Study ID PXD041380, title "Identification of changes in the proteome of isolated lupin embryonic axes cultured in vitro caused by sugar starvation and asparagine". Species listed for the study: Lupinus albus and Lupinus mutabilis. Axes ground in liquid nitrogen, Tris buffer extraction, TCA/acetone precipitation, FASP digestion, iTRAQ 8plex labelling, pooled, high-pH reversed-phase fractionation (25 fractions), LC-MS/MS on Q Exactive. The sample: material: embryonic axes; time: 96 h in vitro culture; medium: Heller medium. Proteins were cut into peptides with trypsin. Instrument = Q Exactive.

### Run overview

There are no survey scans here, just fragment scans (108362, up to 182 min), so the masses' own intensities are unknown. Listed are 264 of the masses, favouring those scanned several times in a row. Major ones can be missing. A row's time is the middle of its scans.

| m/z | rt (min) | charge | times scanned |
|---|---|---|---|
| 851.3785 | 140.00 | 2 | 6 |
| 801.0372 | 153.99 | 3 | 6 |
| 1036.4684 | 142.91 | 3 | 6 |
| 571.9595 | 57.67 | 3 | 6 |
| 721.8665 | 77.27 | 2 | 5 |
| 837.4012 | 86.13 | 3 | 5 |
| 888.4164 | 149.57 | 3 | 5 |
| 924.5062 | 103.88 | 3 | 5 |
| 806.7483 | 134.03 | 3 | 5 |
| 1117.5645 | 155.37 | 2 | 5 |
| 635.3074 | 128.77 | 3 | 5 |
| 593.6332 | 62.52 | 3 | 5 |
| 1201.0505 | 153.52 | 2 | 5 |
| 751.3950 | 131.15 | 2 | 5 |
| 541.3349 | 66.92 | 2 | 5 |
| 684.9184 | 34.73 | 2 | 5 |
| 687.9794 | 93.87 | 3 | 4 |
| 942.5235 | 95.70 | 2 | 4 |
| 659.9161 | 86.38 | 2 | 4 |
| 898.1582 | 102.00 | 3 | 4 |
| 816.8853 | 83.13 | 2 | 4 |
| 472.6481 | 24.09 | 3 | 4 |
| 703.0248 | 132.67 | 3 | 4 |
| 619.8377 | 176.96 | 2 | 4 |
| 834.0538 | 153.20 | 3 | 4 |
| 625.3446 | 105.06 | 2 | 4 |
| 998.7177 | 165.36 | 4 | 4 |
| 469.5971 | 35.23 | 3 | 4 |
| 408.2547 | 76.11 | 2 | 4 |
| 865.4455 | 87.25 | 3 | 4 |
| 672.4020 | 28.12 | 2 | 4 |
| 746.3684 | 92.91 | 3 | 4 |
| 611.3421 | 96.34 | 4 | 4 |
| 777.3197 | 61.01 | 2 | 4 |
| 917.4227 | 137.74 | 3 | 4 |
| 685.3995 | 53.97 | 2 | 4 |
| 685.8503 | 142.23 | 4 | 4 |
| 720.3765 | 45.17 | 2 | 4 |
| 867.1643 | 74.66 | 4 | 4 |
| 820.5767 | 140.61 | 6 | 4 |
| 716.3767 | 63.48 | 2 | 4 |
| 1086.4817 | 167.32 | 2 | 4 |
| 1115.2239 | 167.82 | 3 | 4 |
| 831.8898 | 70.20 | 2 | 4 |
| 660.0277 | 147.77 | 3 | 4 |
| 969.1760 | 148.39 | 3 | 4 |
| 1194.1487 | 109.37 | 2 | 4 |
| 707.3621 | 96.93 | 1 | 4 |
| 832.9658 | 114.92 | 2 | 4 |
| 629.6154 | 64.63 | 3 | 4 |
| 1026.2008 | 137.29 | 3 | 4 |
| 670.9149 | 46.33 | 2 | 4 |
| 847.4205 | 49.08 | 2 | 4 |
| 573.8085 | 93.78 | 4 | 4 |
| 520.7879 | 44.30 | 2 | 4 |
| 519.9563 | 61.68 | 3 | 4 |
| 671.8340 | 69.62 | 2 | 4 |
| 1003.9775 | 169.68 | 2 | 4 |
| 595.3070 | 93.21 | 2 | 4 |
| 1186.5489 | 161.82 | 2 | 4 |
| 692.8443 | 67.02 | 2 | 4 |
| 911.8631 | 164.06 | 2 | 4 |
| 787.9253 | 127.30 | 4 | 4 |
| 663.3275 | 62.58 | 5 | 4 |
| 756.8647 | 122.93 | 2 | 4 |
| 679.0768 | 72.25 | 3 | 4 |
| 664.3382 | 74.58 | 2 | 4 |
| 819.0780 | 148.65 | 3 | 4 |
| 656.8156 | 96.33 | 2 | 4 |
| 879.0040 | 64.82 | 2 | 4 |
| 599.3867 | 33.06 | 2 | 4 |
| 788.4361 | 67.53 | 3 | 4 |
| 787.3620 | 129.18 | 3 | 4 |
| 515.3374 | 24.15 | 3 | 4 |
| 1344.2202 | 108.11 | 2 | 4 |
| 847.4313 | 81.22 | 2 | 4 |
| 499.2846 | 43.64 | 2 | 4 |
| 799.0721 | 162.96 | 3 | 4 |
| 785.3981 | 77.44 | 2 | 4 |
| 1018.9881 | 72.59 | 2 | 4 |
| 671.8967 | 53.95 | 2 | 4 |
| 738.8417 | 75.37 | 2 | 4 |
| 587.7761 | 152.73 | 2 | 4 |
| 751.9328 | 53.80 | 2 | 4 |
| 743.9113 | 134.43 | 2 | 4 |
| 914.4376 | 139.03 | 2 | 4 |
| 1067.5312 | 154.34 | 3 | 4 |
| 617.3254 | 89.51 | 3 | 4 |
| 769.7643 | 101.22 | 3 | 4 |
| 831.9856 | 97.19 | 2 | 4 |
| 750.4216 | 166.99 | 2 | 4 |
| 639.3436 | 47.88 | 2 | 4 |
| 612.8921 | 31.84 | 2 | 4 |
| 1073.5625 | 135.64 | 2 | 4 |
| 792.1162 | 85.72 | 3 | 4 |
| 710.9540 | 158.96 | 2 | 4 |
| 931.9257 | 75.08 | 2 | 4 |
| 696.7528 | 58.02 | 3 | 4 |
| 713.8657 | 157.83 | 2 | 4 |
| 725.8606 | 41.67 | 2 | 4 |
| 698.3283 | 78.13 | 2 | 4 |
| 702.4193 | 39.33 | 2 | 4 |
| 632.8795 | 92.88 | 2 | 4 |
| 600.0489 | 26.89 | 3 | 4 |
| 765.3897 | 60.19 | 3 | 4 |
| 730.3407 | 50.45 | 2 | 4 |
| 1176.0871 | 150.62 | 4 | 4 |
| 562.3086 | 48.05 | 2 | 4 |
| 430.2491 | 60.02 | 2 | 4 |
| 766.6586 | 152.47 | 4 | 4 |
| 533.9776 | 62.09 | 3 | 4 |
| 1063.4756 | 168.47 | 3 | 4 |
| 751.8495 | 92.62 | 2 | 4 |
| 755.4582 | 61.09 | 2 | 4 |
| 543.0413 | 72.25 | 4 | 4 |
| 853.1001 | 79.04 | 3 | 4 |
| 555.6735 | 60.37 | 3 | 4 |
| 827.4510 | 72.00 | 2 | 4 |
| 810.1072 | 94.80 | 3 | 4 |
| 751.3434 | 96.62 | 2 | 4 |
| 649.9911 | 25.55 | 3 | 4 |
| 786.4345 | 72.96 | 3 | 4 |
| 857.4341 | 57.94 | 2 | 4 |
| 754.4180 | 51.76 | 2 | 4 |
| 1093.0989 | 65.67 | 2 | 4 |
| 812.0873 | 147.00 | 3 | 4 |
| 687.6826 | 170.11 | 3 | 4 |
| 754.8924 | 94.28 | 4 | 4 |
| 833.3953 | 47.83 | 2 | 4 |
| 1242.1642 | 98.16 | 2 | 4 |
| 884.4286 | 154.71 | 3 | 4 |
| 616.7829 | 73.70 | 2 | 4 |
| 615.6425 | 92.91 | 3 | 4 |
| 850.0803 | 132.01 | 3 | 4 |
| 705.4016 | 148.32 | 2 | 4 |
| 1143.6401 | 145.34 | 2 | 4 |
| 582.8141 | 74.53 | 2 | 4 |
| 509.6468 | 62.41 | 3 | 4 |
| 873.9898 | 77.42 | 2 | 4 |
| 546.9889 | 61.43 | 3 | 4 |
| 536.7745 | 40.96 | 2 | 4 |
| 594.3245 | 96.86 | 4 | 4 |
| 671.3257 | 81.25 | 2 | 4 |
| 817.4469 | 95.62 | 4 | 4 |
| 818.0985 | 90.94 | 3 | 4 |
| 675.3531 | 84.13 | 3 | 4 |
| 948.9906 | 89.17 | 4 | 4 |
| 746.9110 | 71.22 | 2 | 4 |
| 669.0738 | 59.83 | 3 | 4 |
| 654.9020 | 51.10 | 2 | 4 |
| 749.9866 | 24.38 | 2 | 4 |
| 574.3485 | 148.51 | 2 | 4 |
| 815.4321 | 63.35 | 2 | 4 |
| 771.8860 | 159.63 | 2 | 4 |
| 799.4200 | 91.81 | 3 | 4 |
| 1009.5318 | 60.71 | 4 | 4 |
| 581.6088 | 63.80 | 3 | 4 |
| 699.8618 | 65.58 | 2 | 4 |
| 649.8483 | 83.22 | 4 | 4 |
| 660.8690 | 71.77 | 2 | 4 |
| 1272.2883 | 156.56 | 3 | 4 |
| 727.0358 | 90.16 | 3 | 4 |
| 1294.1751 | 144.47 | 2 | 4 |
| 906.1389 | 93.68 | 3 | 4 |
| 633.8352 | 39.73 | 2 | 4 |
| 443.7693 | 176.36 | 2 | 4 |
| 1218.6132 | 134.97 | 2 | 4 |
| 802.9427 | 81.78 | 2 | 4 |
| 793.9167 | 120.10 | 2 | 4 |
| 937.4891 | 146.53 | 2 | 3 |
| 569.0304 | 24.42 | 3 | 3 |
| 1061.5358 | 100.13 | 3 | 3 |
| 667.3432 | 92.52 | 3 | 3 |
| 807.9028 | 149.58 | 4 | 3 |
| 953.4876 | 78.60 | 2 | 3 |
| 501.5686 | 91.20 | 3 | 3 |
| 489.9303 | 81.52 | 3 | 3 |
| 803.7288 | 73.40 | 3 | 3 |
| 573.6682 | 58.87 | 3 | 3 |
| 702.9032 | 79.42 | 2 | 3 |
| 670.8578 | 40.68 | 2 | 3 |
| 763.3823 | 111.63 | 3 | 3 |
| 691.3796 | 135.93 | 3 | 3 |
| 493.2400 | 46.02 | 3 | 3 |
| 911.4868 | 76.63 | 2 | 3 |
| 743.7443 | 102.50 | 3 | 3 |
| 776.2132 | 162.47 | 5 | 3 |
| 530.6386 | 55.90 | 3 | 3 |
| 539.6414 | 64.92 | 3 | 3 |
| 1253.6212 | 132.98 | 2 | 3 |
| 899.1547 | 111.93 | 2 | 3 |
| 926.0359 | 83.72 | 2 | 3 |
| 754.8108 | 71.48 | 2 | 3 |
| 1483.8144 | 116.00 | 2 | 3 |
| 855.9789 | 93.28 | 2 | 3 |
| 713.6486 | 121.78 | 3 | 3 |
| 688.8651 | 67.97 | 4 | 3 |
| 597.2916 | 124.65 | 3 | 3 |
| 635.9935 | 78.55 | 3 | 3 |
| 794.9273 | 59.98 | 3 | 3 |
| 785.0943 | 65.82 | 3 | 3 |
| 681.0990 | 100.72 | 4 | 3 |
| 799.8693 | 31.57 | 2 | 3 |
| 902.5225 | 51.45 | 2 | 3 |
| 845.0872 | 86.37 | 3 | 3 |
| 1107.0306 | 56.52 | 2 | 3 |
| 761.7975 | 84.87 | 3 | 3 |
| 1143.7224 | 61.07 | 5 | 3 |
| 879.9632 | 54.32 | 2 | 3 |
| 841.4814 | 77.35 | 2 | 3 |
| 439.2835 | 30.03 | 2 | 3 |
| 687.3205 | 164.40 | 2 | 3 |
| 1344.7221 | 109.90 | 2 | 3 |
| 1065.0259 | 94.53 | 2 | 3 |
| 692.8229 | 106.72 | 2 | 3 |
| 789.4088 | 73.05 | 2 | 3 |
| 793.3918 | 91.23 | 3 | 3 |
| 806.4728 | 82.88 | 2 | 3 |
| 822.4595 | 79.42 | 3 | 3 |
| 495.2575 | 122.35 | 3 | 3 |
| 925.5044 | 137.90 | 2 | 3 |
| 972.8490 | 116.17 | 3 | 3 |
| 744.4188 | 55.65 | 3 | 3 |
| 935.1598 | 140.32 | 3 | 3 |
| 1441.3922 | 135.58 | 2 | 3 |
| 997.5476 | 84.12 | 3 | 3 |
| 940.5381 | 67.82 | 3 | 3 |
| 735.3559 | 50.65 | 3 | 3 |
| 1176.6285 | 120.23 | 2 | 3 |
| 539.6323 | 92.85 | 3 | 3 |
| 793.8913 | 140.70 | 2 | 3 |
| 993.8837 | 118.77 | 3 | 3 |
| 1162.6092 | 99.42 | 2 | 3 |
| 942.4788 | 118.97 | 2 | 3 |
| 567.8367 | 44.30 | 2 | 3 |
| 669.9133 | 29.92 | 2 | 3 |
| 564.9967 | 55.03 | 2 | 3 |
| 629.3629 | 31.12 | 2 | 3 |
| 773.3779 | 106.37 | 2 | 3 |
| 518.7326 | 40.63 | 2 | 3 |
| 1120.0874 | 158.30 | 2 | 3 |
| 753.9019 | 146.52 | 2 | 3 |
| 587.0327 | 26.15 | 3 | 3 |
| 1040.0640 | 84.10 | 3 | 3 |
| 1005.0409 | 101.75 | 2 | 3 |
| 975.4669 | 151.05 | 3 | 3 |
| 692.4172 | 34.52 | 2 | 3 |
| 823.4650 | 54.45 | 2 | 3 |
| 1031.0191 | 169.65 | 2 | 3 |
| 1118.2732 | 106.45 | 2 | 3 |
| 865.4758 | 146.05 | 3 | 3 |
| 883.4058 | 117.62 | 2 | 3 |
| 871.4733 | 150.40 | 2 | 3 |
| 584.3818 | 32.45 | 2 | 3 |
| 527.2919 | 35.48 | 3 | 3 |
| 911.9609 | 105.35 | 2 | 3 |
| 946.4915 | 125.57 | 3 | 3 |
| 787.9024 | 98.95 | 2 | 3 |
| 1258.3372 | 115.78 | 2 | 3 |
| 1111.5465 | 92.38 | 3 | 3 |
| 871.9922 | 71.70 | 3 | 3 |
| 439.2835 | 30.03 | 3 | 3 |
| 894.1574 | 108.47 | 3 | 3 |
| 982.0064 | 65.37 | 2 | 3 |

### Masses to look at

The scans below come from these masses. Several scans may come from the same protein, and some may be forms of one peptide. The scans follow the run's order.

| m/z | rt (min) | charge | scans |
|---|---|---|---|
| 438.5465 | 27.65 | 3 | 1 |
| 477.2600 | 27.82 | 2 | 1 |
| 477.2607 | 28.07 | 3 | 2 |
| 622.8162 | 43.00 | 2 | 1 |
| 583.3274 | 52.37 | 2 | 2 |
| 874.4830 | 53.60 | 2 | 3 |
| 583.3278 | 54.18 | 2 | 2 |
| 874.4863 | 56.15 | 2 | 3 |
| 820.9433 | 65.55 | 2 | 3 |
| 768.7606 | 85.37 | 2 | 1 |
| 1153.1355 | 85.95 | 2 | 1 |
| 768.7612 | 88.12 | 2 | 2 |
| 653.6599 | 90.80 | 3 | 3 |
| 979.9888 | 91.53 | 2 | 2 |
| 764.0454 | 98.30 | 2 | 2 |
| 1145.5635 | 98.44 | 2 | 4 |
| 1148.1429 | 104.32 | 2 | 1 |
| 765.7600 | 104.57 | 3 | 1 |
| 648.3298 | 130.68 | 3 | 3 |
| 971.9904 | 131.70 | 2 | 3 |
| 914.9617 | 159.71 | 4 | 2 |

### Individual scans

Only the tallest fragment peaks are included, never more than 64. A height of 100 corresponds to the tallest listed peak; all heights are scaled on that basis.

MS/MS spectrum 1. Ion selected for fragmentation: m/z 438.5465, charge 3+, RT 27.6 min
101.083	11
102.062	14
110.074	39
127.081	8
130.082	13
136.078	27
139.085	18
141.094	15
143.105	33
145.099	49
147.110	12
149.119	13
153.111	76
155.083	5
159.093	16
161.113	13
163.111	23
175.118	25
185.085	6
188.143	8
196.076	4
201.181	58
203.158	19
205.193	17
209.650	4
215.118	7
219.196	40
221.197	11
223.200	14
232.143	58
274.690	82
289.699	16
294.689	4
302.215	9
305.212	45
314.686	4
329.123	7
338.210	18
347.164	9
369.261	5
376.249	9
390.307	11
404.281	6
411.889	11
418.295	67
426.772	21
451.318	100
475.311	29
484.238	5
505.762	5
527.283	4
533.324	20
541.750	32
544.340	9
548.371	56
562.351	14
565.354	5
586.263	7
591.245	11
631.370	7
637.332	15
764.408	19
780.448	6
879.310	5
Suggested sequence: [+304.2054]-LC[+45.9877]RDEDGR (confidence 75%)
From: Putative shikimate O-hydroxycinnamoyltransferase (Lalb_Chr01g0012001, A0A6A4R7K4, Lupinus albus), if the peptide is right
Fragment assignments: [(175.118, "y1"), (232.143, "y2"), (305.212, "tag ion"), (347.164, "y3"), (390.307, "a1"), (418.295, "b1"), (484.238, "b5(2+)"), (541.750, "b6(2+)"), (591.245, "y5"), (879.310, "y7-17")]

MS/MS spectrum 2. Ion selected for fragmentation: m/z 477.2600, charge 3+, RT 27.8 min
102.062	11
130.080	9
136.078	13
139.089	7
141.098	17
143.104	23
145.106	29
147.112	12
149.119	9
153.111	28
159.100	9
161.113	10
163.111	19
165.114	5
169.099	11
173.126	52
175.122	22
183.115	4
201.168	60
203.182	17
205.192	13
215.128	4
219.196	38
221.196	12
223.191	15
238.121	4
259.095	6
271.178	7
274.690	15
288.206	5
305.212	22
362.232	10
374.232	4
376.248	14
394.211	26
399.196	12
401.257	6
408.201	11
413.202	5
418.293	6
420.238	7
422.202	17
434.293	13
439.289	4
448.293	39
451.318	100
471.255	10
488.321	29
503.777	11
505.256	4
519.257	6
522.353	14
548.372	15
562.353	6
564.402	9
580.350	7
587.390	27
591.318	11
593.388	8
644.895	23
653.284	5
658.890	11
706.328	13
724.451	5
Suggested sequence: [+304.2054]-GNDDHVSIIR (confidence 99%)
From: Putative 14-3-3 protein (Lalb_Chr11g0065311, A0A6A5P9A5, Lupinus albus)
Fragment assignments: [(175.122, "y1"), (271.178, "y2-17"), (288.206, "y2"), (305.212, "tag ion"), (362.232, "b1"), (420.238, "y7(2+)"), (422.202, "b5(2+)"), (471.255, "p-18(3+)"), (488.321, "y4"), (587.390, "y5"), (706.328, "b4"), (724.451, "y6")]

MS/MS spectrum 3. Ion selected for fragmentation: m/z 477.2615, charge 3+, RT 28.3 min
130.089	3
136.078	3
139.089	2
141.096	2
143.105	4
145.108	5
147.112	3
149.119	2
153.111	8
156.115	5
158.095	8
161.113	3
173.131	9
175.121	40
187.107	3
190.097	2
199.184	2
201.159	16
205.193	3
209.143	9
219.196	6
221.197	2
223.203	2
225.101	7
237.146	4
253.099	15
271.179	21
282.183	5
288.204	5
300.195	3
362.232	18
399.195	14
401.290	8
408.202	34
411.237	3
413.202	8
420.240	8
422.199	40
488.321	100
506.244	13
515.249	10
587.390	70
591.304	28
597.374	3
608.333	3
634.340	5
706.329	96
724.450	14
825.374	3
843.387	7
Same precursor as scan 2. Recurring here: that scan's b4, b5(2+), y1, y2, y4, y5, y6 and y7(2+).
Suggested sequence: [+304.2054]-GNDDHVSIIR (confidence 99%)
From: Putative 14-3-3 protein (Lalb_Chr11g0065311, A0A6A5P9A5, Lupinus albus)
Fragment assignments: [(158.095, "y1-17"), (175.121, "y1"), (187.107, "VS internal"), (271.179, "y2-17"), (282.183, "VSI-18 internal"), (288.204, "y2"), (300.195, "VSI internal"), (362.232, "b1"), (401.290, "y3"), (411.237, "y7-18(2+)"), (420.240, "y7(2+)"), (422.199, "b5(2+)"), (488.321, "y4"), (506.244, "b7-18(2+)"), (515.249, "b7(2+)"), (587.390, "y5"), (591.304, "b3"), (706.329, "b4"), (724.450, "y6"), (825.374, "b5-18"), (843.387, "b5")]

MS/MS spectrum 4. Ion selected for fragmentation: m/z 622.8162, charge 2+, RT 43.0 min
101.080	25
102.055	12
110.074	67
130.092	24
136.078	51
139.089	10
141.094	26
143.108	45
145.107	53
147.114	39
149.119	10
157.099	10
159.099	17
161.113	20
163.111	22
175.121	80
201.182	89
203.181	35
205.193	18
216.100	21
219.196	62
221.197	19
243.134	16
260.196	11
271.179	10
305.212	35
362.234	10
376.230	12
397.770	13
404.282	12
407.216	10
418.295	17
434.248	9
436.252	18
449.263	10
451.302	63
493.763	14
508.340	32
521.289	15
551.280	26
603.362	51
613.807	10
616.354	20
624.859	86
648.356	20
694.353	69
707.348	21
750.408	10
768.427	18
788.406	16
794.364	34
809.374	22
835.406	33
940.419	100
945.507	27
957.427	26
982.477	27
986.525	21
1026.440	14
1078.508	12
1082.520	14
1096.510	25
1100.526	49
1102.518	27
Suggested sequence: [+304.2054]-MDNEYLR (confidence 95%)
From: Putative shikimate O-hydroxycinnamoyltransferase (Lalb_Chr01g0012001, A0A6A4R7K4, Lupinus albus)
Fragment assignments: [(102.055, "Imm-E"), (136.078, "Imm-Y"), (175.121, "y1"), (271.179, "y2-17"), (305.212, "tag ion"), (436.252, "b1"), (551.280, "b2"), (613.807, "p-18(2+)"), (694.353, "y5"), (794.364, "b4"), (809.374, "y6"), (957.427, "b5")]

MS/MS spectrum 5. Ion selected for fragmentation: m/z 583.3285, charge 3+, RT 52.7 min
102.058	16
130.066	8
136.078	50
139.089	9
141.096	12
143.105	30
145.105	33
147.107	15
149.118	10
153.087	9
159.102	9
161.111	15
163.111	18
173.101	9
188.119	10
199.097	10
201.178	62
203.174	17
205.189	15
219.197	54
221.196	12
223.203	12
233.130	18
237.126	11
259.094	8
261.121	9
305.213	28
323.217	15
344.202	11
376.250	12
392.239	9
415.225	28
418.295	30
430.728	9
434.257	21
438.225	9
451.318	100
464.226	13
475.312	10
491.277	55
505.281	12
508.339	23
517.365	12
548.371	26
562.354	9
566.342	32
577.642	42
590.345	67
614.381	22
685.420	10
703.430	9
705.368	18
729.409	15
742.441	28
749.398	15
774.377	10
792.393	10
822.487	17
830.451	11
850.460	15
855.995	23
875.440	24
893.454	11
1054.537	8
Suggested sequence: [+304.2054]-EAAESTLGAYK[+304.2054] (confidence 99%)
From: Putative 14-3-3 protein (Lalb_Chr11g0065311, A0A6A5P9A5, Lupinus albus)
Fragment assignments: [(136.078, "Imm-Y"), (305.213, "tag ion"), (434.257, "b1"), (451.318, "y1"), (614.381, "y2"), (685.420, "y3"), (705.368, "b4"), (742.441, "y4"), (875.440, "b6-18"), (893.454, "b6")]
Further peaks fit a co-eluting peptide: [+304.2054]-ADVPYATYDK[+304.2054] (3+, m/z 584.32): b2 491.277, y2 566.342, b3 590.345, y3 729.409, y4 830.451, b5 850.460

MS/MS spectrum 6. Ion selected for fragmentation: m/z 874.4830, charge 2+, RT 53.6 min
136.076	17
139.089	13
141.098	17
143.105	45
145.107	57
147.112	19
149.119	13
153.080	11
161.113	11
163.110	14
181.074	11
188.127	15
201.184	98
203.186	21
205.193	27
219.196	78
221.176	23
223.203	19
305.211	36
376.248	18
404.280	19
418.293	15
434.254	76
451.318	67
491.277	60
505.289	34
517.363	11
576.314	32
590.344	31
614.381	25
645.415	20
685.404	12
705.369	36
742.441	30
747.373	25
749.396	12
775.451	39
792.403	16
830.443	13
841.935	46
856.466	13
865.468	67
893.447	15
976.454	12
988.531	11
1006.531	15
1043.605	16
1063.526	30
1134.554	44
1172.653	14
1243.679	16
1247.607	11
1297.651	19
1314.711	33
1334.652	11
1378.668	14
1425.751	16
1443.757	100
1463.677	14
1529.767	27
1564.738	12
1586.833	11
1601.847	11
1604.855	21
Same neutral mass as scan 5, at another charge. The peaks in common include scan 5's b1, b4, b6, y1, y2 and y4.
Suggested sequence: [+304.2054]-EAAESTLGAYK[+304.2054] (confidence 90%)
From: Putative 14-3-3 protein (Lalb_Chr11g0065311, A0A6A5P9A5, Lupinus albus)
Fragment assignments: [(136.076, "Imm-Y"), (305.211, "tag ion"), (434.254, "b1"), (451.318, "y1"), (505.289, "b2"), (614.381, "y2"), (705.369, "b4"), (742.441, "y4"), (792.403, "b5"), (865.468, "p-18(2+)"), (893.447, "b6"), (988.531, "b7-18"), (1006.531, "b7"), (1043.605, "y7"), (1172.653, "y8"), (1243.679, "y9"), (1297.651, "b10"), (1314.711, "y10")]

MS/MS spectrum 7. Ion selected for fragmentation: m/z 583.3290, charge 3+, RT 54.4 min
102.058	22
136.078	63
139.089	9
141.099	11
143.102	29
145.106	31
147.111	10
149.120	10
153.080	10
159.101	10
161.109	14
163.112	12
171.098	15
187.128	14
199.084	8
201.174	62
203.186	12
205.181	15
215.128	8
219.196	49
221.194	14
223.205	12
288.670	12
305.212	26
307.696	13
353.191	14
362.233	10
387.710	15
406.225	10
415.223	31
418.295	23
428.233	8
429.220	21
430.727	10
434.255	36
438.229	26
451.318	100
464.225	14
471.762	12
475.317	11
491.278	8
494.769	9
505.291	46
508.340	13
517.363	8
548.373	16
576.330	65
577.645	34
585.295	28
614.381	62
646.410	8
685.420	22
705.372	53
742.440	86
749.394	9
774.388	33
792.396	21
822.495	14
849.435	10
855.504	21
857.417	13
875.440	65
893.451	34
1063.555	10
The same precursor as scan 5, but 2 min later. The peaks in common include scan 5's b1, b4, b6, y1, y2, y3 and y4.
Suggested sequence: [+304.2054]-EAAESTLGAYK[+304.2054] (confidence 99%)
From: Putative 14-3-3 protein (Lalb_Chr11g0065311, A0A6A5P9A5, Lupinus albus)
Fragment assignments: [(305.212, "tag ion"), (307.696, "y2(2+)"), (434.255, "b1"), (451.318, "y1"), (505.291, "b2"), (576.330, "b3"), (614.381, "y2"), (685.420, "y3"), (705.372, "b4"), (742.440, "y4"), (774.388, "b5-18"), (792.396, "b5"), (875.440, "b6-18"), (893.451, "b6"), (1063.555, "b8")]

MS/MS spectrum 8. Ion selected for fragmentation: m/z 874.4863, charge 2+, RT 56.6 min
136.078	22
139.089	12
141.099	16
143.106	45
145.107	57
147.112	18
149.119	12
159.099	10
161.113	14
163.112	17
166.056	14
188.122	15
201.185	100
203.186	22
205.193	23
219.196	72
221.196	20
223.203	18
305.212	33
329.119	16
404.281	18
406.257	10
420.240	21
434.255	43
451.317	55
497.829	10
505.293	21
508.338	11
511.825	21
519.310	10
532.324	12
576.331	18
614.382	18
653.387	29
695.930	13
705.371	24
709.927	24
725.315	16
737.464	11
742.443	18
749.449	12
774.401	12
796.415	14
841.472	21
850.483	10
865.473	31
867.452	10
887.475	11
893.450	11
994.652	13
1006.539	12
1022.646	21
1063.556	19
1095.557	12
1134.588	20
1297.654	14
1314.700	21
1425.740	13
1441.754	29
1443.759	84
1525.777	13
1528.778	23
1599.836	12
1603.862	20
The same neutral mass as scan 5, in a different charge state, but 4 min later. The peaks in common include that scan's b1, b4, b6, y1, y2 and y4.
Suggested sequence: [+304.2054]-EAAESTLGAYK[+304.2054] (confidence 99%)
From: Putative 14-3-3 protein (Lalb_Chr11g0065311, A0A6A5P9A5, Lupinus albus)
Fragment assignments: [(136.078, "Imm-Y"), (305.212, "tag ion"), (406.257, "a1"), (434.255, "b1"), (451.317, "y1"), (505.293, "b2"), (576.331, "b3"), (614.382, "y2"), (705.371, "b4"), (742.443, "y4"), (774.401, "b5-18"), (865.473, "p-18(2+)"), (893.450, "b6"), (1006.539, "b7"), (1063.556, "b8"), (1134.588, "b9"), (1297.654, "b10")]

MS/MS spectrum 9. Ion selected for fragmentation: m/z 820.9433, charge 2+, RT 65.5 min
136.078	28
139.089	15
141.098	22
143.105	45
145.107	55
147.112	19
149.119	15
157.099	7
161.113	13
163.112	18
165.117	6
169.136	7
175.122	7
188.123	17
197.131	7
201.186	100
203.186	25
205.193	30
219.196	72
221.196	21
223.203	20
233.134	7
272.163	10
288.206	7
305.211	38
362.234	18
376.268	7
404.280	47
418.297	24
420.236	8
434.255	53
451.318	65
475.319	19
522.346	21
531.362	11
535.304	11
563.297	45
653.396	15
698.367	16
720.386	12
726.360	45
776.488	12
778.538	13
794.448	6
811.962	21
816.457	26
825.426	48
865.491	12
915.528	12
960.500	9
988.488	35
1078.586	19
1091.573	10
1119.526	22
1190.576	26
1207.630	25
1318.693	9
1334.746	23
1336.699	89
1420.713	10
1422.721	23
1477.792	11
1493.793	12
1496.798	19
Suggested sequence: [+304.2054]-EEYVYMAK[+304.2054] (confidence 99%)
From: Putative 14-3-3 protein (Lalb_Chr11g0065311, A0A6A5P9A5, Lupinus albus)
Fragment assignments: [(136.078, "Imm-Y"), (305.211, "tag ion"), (434.255, "b1"), (451.318, "y1"), (535.304, "a2"), (563.297, "b2"), (653.396, "y3"), (698.367, "a3"), (726.360, "b3"), (816.457, "y4"), (825.426, "b4"), (915.528, "y5"), (960.500, "a5"), (988.488, "b5"), (1078.586, "y6"), (1119.526, "b6"), (1190.576, "b7"), (1207.630, "y7")]

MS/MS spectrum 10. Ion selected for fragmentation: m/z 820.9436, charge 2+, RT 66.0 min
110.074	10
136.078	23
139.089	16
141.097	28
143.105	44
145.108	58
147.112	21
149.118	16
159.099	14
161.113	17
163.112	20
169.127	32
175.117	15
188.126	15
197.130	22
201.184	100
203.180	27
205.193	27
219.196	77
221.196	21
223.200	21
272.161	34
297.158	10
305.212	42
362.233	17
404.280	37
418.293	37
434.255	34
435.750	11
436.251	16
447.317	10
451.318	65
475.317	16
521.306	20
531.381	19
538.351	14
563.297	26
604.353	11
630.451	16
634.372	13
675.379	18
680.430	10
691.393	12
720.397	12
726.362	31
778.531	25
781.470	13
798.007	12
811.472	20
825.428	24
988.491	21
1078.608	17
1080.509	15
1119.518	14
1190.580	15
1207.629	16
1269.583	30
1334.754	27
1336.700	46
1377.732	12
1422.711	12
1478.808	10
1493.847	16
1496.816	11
Same precursor as scan 9. The peaks in common include that scan's b1, b2, b3, b4, b5, b7, y1 and y7.
Suggested sequence: [+304.2054]-EEYVYMAK[+304.2054] (confidence 99%)
From: Putative 14-3-3 protein (Lalb_Chr11g0065311, A0A6A5P9A5, Lupinus albus)
Fragment assignments: [(136.078, "Imm-Y"), (305.212, "tag ion"), (434.255, "b1"), (451.318, "y1"), (563.297, "b2"), (726.362, "b3"), (825.428, "b4"), (988.491, "b5"), (1190.580, "b7"), (1207.629, "y7")]

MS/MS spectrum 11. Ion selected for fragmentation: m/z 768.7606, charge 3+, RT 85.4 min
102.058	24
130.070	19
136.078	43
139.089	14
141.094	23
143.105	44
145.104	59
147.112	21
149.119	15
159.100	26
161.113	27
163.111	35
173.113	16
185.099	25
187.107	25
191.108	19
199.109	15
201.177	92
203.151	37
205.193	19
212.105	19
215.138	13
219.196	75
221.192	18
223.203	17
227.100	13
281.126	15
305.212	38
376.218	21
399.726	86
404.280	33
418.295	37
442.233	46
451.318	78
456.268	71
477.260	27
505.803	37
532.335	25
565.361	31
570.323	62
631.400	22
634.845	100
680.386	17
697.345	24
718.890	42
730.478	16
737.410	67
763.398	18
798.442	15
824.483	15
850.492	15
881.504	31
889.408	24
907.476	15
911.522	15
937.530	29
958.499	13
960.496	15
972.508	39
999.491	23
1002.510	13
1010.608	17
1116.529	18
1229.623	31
Suggested sequence: [+304.2054]-LGHADLVEEVSLGDGGK[+304.2054] (confidence 99%)
From: a variant or close relative of T-complex protein 1 subunit delta (Lalb_Chr14g0370831, A0A6A4PFH0, Lupinus albus)
Fragment assignments: [(305.212, "tag ion"), (399.726, "b5(2+)"), (418.295, "b1"), (451.318, "y1"), (456.268, "b6(2+)"), (505.803, "b7(2+)"), (565.361, "y3"), (570.323, "b8(2+)"), (634.845, "b9(2+)"), (680.386, "y4"), (718.890, "b11-18(2+)"), (737.410, "y5"), (798.442, "b5"), (850.492, "y6"), (911.522, "b6"), (937.530, "y7"), (1010.608, "b7")]

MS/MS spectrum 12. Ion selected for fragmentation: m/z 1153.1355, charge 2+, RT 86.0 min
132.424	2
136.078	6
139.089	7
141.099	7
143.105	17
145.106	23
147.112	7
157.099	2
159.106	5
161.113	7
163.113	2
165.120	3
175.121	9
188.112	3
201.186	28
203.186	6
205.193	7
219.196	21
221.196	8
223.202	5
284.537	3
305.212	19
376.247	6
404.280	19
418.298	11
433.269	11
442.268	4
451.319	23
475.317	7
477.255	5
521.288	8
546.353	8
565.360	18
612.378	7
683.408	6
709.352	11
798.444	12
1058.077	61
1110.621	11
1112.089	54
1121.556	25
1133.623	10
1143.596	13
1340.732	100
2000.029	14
Suggested sequence: [+304.2054]-LGHADLVEEVSLGDGGK[+304.2054] as its M+1 isotope (confidence 85%)
From: a variant or close relative of T-complex protein 1 subunit delta (Lalb_Chr14g0370831, A0A6A4PFH0, Lupinus albus)
Fragment assignments: [(305.212, "tag ion"), (418.298, "b1"), (451.319, "y1"), (475.317, "b2"), (565.360, "y3"), (612.378, "b3"), (683.408, "b4"), (798.444, "b5")]

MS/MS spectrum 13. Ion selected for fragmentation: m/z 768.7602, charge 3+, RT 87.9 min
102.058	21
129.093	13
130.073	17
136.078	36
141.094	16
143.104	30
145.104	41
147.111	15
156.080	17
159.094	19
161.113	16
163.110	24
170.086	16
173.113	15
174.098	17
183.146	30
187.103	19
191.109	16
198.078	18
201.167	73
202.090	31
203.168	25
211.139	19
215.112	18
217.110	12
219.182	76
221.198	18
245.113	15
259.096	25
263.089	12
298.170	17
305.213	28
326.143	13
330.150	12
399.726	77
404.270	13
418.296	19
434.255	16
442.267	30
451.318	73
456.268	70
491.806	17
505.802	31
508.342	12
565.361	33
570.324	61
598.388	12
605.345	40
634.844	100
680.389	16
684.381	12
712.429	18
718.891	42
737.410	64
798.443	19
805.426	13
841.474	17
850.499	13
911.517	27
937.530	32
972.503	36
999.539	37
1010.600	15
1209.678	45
The same precursor as scan 11, but 2 min later. Shared peaks include scan 11's b8(2+), b9(2+), y1, y3, y4, y5, y6 and y7.
Suggested sequence: [+304.2054]-LGHADLVEEVSLGDGGK[+304.2054] (confidence 99%)
From: a variant or close relative of T-complex protein 1 subunit delta (Lalb_Chr14g0370831, A0A6A4PFH0, Lupinus albus)
Fragment assignments: [(305.213, "tag ion"), (399.726, "b5(2+)"), (418.296, "b1"), (451.318, "y1"), (456.268, "b6(2+)"), (505.802, "b7(2+)"), (508.342, "y2"), (565.361, "y3"), (570.324, "b8(2+)"), (634.844, "b9(2+)"), (680.389, "y4"), (684.381, "b10(2+)"), (718.891, "b11-18(2+)"), (737.410, "y5"), (798.443, "b5"), (850.499, "y6"), (937.530, "y7"), (1010.600, "b7")]

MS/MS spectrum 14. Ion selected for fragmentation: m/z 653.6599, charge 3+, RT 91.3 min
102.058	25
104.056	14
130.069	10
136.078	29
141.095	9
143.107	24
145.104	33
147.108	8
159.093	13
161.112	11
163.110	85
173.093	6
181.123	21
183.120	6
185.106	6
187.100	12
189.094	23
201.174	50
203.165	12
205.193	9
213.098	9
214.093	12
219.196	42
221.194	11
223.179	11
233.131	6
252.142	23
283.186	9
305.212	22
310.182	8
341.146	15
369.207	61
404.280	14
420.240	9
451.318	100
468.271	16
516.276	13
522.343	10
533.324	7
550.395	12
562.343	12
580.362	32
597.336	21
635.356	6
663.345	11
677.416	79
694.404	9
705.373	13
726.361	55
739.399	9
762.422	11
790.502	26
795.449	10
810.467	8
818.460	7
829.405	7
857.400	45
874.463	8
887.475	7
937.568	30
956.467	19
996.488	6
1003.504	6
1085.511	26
Suggested sequence: [+304.2054]-YEEMVEFM[+15.9949]EK[+304.2054] (confidence 99%)
From: Putative 14-3-3 protein (Lalb_Chr11g0065311, A0A6A5P9A5, Lupinus albus)
Fragment assignments: [(136.078, "Imm-Y"), (305.212, "tag ion"), (451.318, "y1"), (468.271, "b1"), (562.343, "y2-18"), (580.362, "y2"), (726.361, "b3"), (810.467, "y4-64"), (829.405, "a4"), (857.400, "b4"), (874.463, "y4"), (956.467, "b5"), (1003.504, "y5"), (1085.511, "b6")]

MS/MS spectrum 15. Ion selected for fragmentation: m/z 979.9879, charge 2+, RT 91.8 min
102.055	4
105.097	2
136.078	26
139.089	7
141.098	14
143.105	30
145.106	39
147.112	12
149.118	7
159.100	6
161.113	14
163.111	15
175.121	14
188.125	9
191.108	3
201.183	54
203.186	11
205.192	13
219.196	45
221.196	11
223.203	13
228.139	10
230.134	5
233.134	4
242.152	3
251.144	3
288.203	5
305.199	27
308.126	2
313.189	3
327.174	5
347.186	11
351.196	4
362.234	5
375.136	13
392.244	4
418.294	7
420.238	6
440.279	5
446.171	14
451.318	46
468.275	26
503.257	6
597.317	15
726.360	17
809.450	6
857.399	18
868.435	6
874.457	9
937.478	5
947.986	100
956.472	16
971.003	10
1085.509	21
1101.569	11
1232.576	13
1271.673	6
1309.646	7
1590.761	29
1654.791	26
The same neutral mass as scan 14, in a different charge state and at about the same time. Shared peaks include that scan's b1, b3, b4, b5, b6, y1 and y4.
Suggested sequence: [+304.2054]-YEEMVEFM[+15.9949]EK[+304.2054] (confidence 99%)
From: Putative 14-3-3 protein (Lalb_Chr11g0065311, A0A6A5P9A5, Lupinus albus)
Fragment assignments: [(102.055, "Imm-E"), (440.279, "a1"), (451.318, "y1"), (468.275, "b1"), (597.317, "b2"), (726.360, "b3"), (857.399, "b4"), (874.457, "y4"), (947.986, "p-64(2+)"), (956.472, "b5"), (1085.509, "b6"), (1232.576, "b7")]

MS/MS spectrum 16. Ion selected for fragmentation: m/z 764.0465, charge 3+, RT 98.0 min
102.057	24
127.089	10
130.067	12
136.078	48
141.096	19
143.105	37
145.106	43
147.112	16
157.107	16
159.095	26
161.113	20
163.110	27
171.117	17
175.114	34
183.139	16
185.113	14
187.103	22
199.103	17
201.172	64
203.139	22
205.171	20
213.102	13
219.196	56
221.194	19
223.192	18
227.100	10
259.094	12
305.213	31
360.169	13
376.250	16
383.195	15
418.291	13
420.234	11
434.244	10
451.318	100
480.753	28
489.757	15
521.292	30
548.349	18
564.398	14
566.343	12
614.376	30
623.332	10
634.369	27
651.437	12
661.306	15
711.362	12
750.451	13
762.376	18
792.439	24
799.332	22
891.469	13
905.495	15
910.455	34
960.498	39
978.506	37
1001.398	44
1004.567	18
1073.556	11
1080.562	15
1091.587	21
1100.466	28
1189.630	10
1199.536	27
Suggested sequence: [+304.2054]-TDIEQSIVVSDYSQMDR (confidence 99%)
From: T-complex protein 1 subunit delta (Lalb_Chr14g0370831, A0A6A4PFH0, Lupinus albus)
Fragment assignments: [(136.078, "Imm-Y"), (157.107, "y1-18"), (305.213, "tag ion"), (521.292, "b2"), (634.369, "b3"), (799.332, "y6"), (891.469, "b5"), (960.498, "b6-18"), (978.506, "b6"), (1001.398, "y8"), (1091.587, "b7"), (1100.466, "y9"), (1199.536, "y10")]

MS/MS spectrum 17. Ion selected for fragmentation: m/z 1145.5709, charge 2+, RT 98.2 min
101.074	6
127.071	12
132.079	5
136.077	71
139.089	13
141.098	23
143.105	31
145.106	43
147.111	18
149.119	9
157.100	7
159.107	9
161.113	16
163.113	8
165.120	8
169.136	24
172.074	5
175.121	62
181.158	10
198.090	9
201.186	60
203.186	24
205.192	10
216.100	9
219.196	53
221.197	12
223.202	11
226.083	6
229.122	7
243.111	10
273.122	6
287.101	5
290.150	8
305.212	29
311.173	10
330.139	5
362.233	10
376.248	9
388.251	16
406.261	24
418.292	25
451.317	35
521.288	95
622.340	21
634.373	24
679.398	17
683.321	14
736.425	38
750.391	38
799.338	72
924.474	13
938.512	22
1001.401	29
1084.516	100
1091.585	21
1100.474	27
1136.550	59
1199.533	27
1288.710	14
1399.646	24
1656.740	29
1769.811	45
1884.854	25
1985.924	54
Same neutral mass as scan 16, in a different charge state and at about the same time. Shared peaks include scan 16's b2, b3, b7, y6, y8, y9 and y10.
Suggested sequence: [+304.2054]-TDIEQSIVVSDYSQMDR (confidence 90%)
From: T-complex protein 1 subunit delta (Lalb_Chr14g0370831, A0A6A4PFH0, Lupinus albus)
Fragment assignments: [(136.077, "Imm-Y"), (175.121, "y1"), (273.122, "y2-17"), (290.150, "y2"), (305.212, "tag ion"), (406.261, "b1"), (521.288, "b2"), (634.373, "b3"), (799.338, "y6"), (1001.401, "y8"), (1091.585, "b7"), (1100.474, "y9"), (1136.550, "p-18(2+)"), (1199.533, "y10"), (1399.646, "y12"), (1656.740, "y14"), (1769.811, "y15"), (1884.854, "y16")]

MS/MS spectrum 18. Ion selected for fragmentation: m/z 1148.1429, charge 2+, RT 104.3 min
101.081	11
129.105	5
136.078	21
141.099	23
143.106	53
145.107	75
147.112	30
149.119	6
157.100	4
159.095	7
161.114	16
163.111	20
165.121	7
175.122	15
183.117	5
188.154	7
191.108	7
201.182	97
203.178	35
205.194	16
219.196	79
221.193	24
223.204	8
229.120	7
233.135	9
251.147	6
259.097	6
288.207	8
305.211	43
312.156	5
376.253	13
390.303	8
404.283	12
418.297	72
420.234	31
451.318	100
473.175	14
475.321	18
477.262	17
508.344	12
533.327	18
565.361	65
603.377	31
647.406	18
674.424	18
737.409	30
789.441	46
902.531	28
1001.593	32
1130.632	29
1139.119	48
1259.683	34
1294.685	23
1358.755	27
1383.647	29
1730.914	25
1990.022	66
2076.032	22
Suggested sequence: [+304.2054]-LGQADLVEEVSLGDGGK[+304.2054] (confidence 90%)
From: T-complex protein 1 subunit delta (Lalb_Chr14g0370831, A0A6A4PFH0, Lupinus albus)
Fragment assignments: [(229.120, "DL internal"), (305.211, "tag ion"), (390.303, "a1"), (418.297, "b1"), (451.318, "y1"), (475.321, "b2"), (508.344, "y2"), (565.361, "y3"), (603.377, "b3"), (674.424, "b4"), (737.409, "y5"), (789.441, "b5"), (902.531, "b6"), (1001.593, "b7"), (1130.632, "b8"), (1139.119, "p-18(2+)"), (1259.683, "b9"), (1294.685, "y10"), (1358.755, "b10"), (1730.914, "b14")]

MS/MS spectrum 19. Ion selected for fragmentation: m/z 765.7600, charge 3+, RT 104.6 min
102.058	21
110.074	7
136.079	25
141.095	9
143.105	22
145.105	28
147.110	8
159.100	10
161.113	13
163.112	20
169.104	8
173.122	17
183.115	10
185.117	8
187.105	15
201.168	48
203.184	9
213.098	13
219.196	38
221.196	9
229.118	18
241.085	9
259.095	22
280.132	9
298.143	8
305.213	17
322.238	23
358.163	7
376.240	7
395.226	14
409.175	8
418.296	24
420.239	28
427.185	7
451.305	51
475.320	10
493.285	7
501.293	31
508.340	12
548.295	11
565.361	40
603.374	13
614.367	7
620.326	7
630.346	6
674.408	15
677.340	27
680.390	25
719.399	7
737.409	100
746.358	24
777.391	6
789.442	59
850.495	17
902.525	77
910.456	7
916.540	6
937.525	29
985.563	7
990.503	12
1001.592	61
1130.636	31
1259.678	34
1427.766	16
Same neutral mass as scan 18, in a different charge state and at about the same time. The peaks in common include that scan's b5, b6, b7, b8, b9, y2, y3 and y5.
Suggested sequence: [+304.2054]-LGQADLVEEVSLGDGGK[+304.2054] (confidence 99%)
From: T-complex protein 1 subunit delta (Lalb_Chr14g0370831, A0A6A4PFH0, Lupinus albus)
Fragment assignments: [(229.118, "DL internal"), (305.213, "tag ion"), (358.163, "VEE internal"), (418.296, "b1"), (475.320, "b2"), (508.340, "y2"), (565.361, "y3"), (603.374, "b3"), (674.408, "b4"), (680.390, "y4"), (719.399, "y5-18"), (737.409, "y5"), (789.442, "b5"), (850.495, "y6"), (902.525, "b6"), (937.525, "y7"), (1001.592, "b7"), (1130.636, "b8"), (1259.678, "b9"), (1427.766, "b11-18")]

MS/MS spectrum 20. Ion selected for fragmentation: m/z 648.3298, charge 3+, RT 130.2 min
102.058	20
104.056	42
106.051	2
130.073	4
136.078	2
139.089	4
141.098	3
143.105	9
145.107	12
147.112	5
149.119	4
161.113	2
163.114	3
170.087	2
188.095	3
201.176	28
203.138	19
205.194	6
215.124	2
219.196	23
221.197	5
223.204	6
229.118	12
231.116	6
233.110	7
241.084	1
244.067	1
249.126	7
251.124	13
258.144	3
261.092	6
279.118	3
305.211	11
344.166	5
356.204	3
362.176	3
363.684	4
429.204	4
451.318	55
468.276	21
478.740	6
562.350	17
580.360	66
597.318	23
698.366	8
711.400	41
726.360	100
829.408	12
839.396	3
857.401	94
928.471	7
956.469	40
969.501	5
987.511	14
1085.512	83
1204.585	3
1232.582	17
Compared with scan 14, this peptide measures about 15.99 Da lighter. The peaks in common include that scan's b1, b3, b4, b5, b6, y1 and y2. Shifted by that mass: scan 14's y5 to 987.511.
Suggested sequence: [+304.2054]-YEEMVEFMEK[+304.2054] (confidence 99%)
From: Putative 14-3-3 protein (Lalb_Chr11g0065311, A0A6A5P9A5, Lupinus albus)
Fragment assignments: [(136.078, "Imm-Y"), (229.118, "VE internal"), (231.116, "MV internal"), (261.092, "EM internal"), (279.118, "FM internal"), (305.211, "tag ion"), (356.204, "y3(2+)"), (451.318, "y1"), (468.276, "b1"), (562.350, "y2-18"), (580.360, "y2"), (597.318, "b2"), (698.366, "a3"), (711.400, "y3"), (726.360, "b3"), (829.408, "a4"), (839.396, "b4-18"), (857.401, "b4"), (928.471, "a5"), (956.469, "b5"), (969.501, "y5-18"), (987.511, "y5"), (1085.512, "b6"), (1204.585, "a7"), (1232.582, "b7")]

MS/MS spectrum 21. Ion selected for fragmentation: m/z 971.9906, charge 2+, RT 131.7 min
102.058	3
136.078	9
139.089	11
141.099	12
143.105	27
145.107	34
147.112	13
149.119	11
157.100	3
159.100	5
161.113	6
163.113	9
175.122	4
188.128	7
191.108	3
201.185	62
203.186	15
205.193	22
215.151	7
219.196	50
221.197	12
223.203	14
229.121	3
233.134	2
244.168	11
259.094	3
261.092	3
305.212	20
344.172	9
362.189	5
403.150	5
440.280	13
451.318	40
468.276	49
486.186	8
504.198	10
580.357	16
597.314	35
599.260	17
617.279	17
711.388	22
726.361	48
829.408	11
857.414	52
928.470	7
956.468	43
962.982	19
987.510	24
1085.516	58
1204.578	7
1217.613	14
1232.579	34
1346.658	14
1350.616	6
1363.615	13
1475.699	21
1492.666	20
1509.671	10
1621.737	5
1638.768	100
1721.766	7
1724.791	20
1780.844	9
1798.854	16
Same neutral mass as scan 20, at another charge, but 2 min later. The peaks in common include that scan's b3, b5, b6, b7, y1, y2, y3 and y5.
Suggested sequence: [+304.2054]-YEEMVEFMEK[+304.2054] (confidence 99%)
From: Putative 14-3-3 protein (Lalb_Chr11g0065311, A0A6A5P9A5, Lupinus albus)
Fragment assignments: [(136.078, "Imm-Y"), (259.094, "EE internal"), (261.092, "EM internal"), (305.212, "tag ion"), (440.280, "a1"), (451.318, "y1"), (468.276, "b1"), (580.357, "y2"), (597.314, "b2"), (711.388, "y3"), (726.361, "b3"), (928.470, "a5"), (956.468, "b5"), (962.982, "p-18(2+)"), (987.510, "y5"), (1085.516, "b6"), (1204.578, "a7"), (1217.613, "y7"), (1232.579, "b7"), (1346.658, "y8"), (1363.615, "b8"), (1475.699, "y9"), (1492.666, "b9")]

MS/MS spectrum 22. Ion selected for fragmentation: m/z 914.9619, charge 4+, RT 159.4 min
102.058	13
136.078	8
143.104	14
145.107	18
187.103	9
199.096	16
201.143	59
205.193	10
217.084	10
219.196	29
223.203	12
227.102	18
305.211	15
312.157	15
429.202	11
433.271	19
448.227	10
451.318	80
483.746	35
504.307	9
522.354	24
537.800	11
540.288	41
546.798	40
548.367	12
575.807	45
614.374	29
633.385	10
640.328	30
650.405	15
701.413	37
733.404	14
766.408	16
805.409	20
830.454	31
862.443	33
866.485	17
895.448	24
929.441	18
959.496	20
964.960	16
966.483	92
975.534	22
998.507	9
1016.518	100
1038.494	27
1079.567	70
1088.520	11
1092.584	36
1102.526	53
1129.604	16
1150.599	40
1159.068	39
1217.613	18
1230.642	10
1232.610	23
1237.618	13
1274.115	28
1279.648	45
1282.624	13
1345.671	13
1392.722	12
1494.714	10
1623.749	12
Suggested sequence: [+304.2054]-FAISC[+45.9877]HIVMAFDEAIAELDTLGEESYK[+304.2054] (confidence 90%)
From: a variant or close relative of Putative 14-3-3 protein (Lalb_Chr11g0065311, A0A6A5P9A5, Lupinus albus)
Fragment assignments: [(136.078, "Imm-Y"), (305.211, "tag ion"), (451.318, "y1"), (614.374, "y2"), (701.413, "y3"), (830.454, "y4"), (959.496, "y5"), (998.507, "y6-18"), (1016.518, "y6"), (1129.604, "y7"), (1230.642, "y8"), (1345.671, "y9")]

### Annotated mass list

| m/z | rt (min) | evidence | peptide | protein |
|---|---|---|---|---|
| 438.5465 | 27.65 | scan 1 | [+304.2054]-LC[+45.9877]RDEDGR (uncertain) | Putative shikimate O-hydroxycinnamoyltransferase (A0A6A4R7K4), if the peptide is right |
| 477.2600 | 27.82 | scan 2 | [+304.2054]-GNDDHVSIIR | Putative 14-3-3 protein (A0A6A5P9A5) |
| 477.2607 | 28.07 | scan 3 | [+304.2054]-GNDDHVSIIR | Putative 14-3-3 protein (A0A6A5P9A5) |
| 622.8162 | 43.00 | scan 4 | [+304.2054]-MDNEYLR | Putative shikimate O-hydroxycinnamoyltransferase (A0A6A4R7K4) |
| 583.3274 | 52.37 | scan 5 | [+304.2054]-EAAESTLGAYK[+304.2054] | Putative 14-3-3 protein (A0A6A5P9A5) |
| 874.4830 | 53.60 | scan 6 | [+304.2054]-EAAESTLGAYK[+304.2054] | Putative 14-3-3 protein (A0A6A5P9A5) |
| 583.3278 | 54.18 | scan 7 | [+304.2054]-EAAESTLGAYK[+304.2054] | Putative 14-3-3 protein (A0A6A5P9A5) |
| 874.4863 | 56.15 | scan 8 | [+304.2054]-EAAESTLGAYK[+304.2054] | Putative 14-3-3 protein (A0A6A5P9A5) |
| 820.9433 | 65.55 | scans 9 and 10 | [+304.2054]-EEYVYMAK[+304.2054] | Putative 14-3-3 protein (A0A6A5P9A5) |
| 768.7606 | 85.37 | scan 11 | [+304.2054]-LGHADLVEEVSLGDGGK[+304.2054] | a variant or close relative of T-complex protein 1 subunit delta (A0A6A4PFH0) |
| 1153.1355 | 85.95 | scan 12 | [+304.2054]-LGHADLVEEVSLGDGGK[+304.2054] as its M+1 isotope | a variant or close relative of T-complex protein 1 subunit delta (A0A6A4PFH0) |
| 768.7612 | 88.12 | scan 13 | [+304.2054]-LGHADLVEEVSLGDGGK[+304.2054] | a variant or close relative of T-complex protein 1 subunit delta (A0A6A4PFH0) |
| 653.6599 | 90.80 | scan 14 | [+304.2054]-YEEMVEFM[+15.9949]EK[+304.2054] | Putative 14-3-3 protein (A0A6A5P9A5) |
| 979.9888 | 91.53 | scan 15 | [+304.2054]-YEEMVEFM[+15.9949]EK[+304.2054] | Putative 14-3-3 protein (A0A6A5P9A5) |
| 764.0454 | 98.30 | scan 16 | [+304.2054]-TDIEQSIVVSDYSQMDR | T-complex protein 1 subunit delta (A0A6A4PFH0) |
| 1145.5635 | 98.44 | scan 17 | [+304.2054]-TDIEQSIVVSDYSQMDR | T-complex protein 1 subunit delta (A0A6A4PFH0) |
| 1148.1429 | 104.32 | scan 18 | [+304.2054]-LGQADLVEEVSLGDGGK[+304.2054] | T-complex protein 1 subunit delta (A0A6A4PFH0) |
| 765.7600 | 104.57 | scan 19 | [+304.2054]-LGQADLVEEVSLGDGGK[+304.2054] | T-complex protein 1 subunit delta (A0A6A4PFH0) |
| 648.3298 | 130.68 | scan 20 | [+304.2054]-YEEMVEFMEK[+304.2054] | Putative 14-3-3 protein (A0A6A5P9A5) |
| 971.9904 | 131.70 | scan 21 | [+304.2054]-YEEMVEFMEK[+304.2054] | Putative 14-3-3 protein (A0A6A5P9A5) |
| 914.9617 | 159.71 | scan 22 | [+304.2054]-FAISC[+45.9877]HIVMAFDEAIAELDTLGEESYK[+304.2054] | a variant or close relative of Putative 14-3-3 protein (A0A6A5P9A5) |

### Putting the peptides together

- Scans 2, 3, 5, 6, 7, 8, 9, 10, 14, 15, 20, 21 and 22: 5 peptides of Putative 14-3-3 protein (Lalb_Chr11g0065311, A0A6A5P9A5, Lupinus albus) or of its close relatives.
- Scans 11, 12, 13, 16, 17, 18 and 19: 3 peptides of T-complex protein 1 subunit delta (Lalb_Chr14g0370831, A0A6A4PFH0, Lupinus albus) or of its close relatives.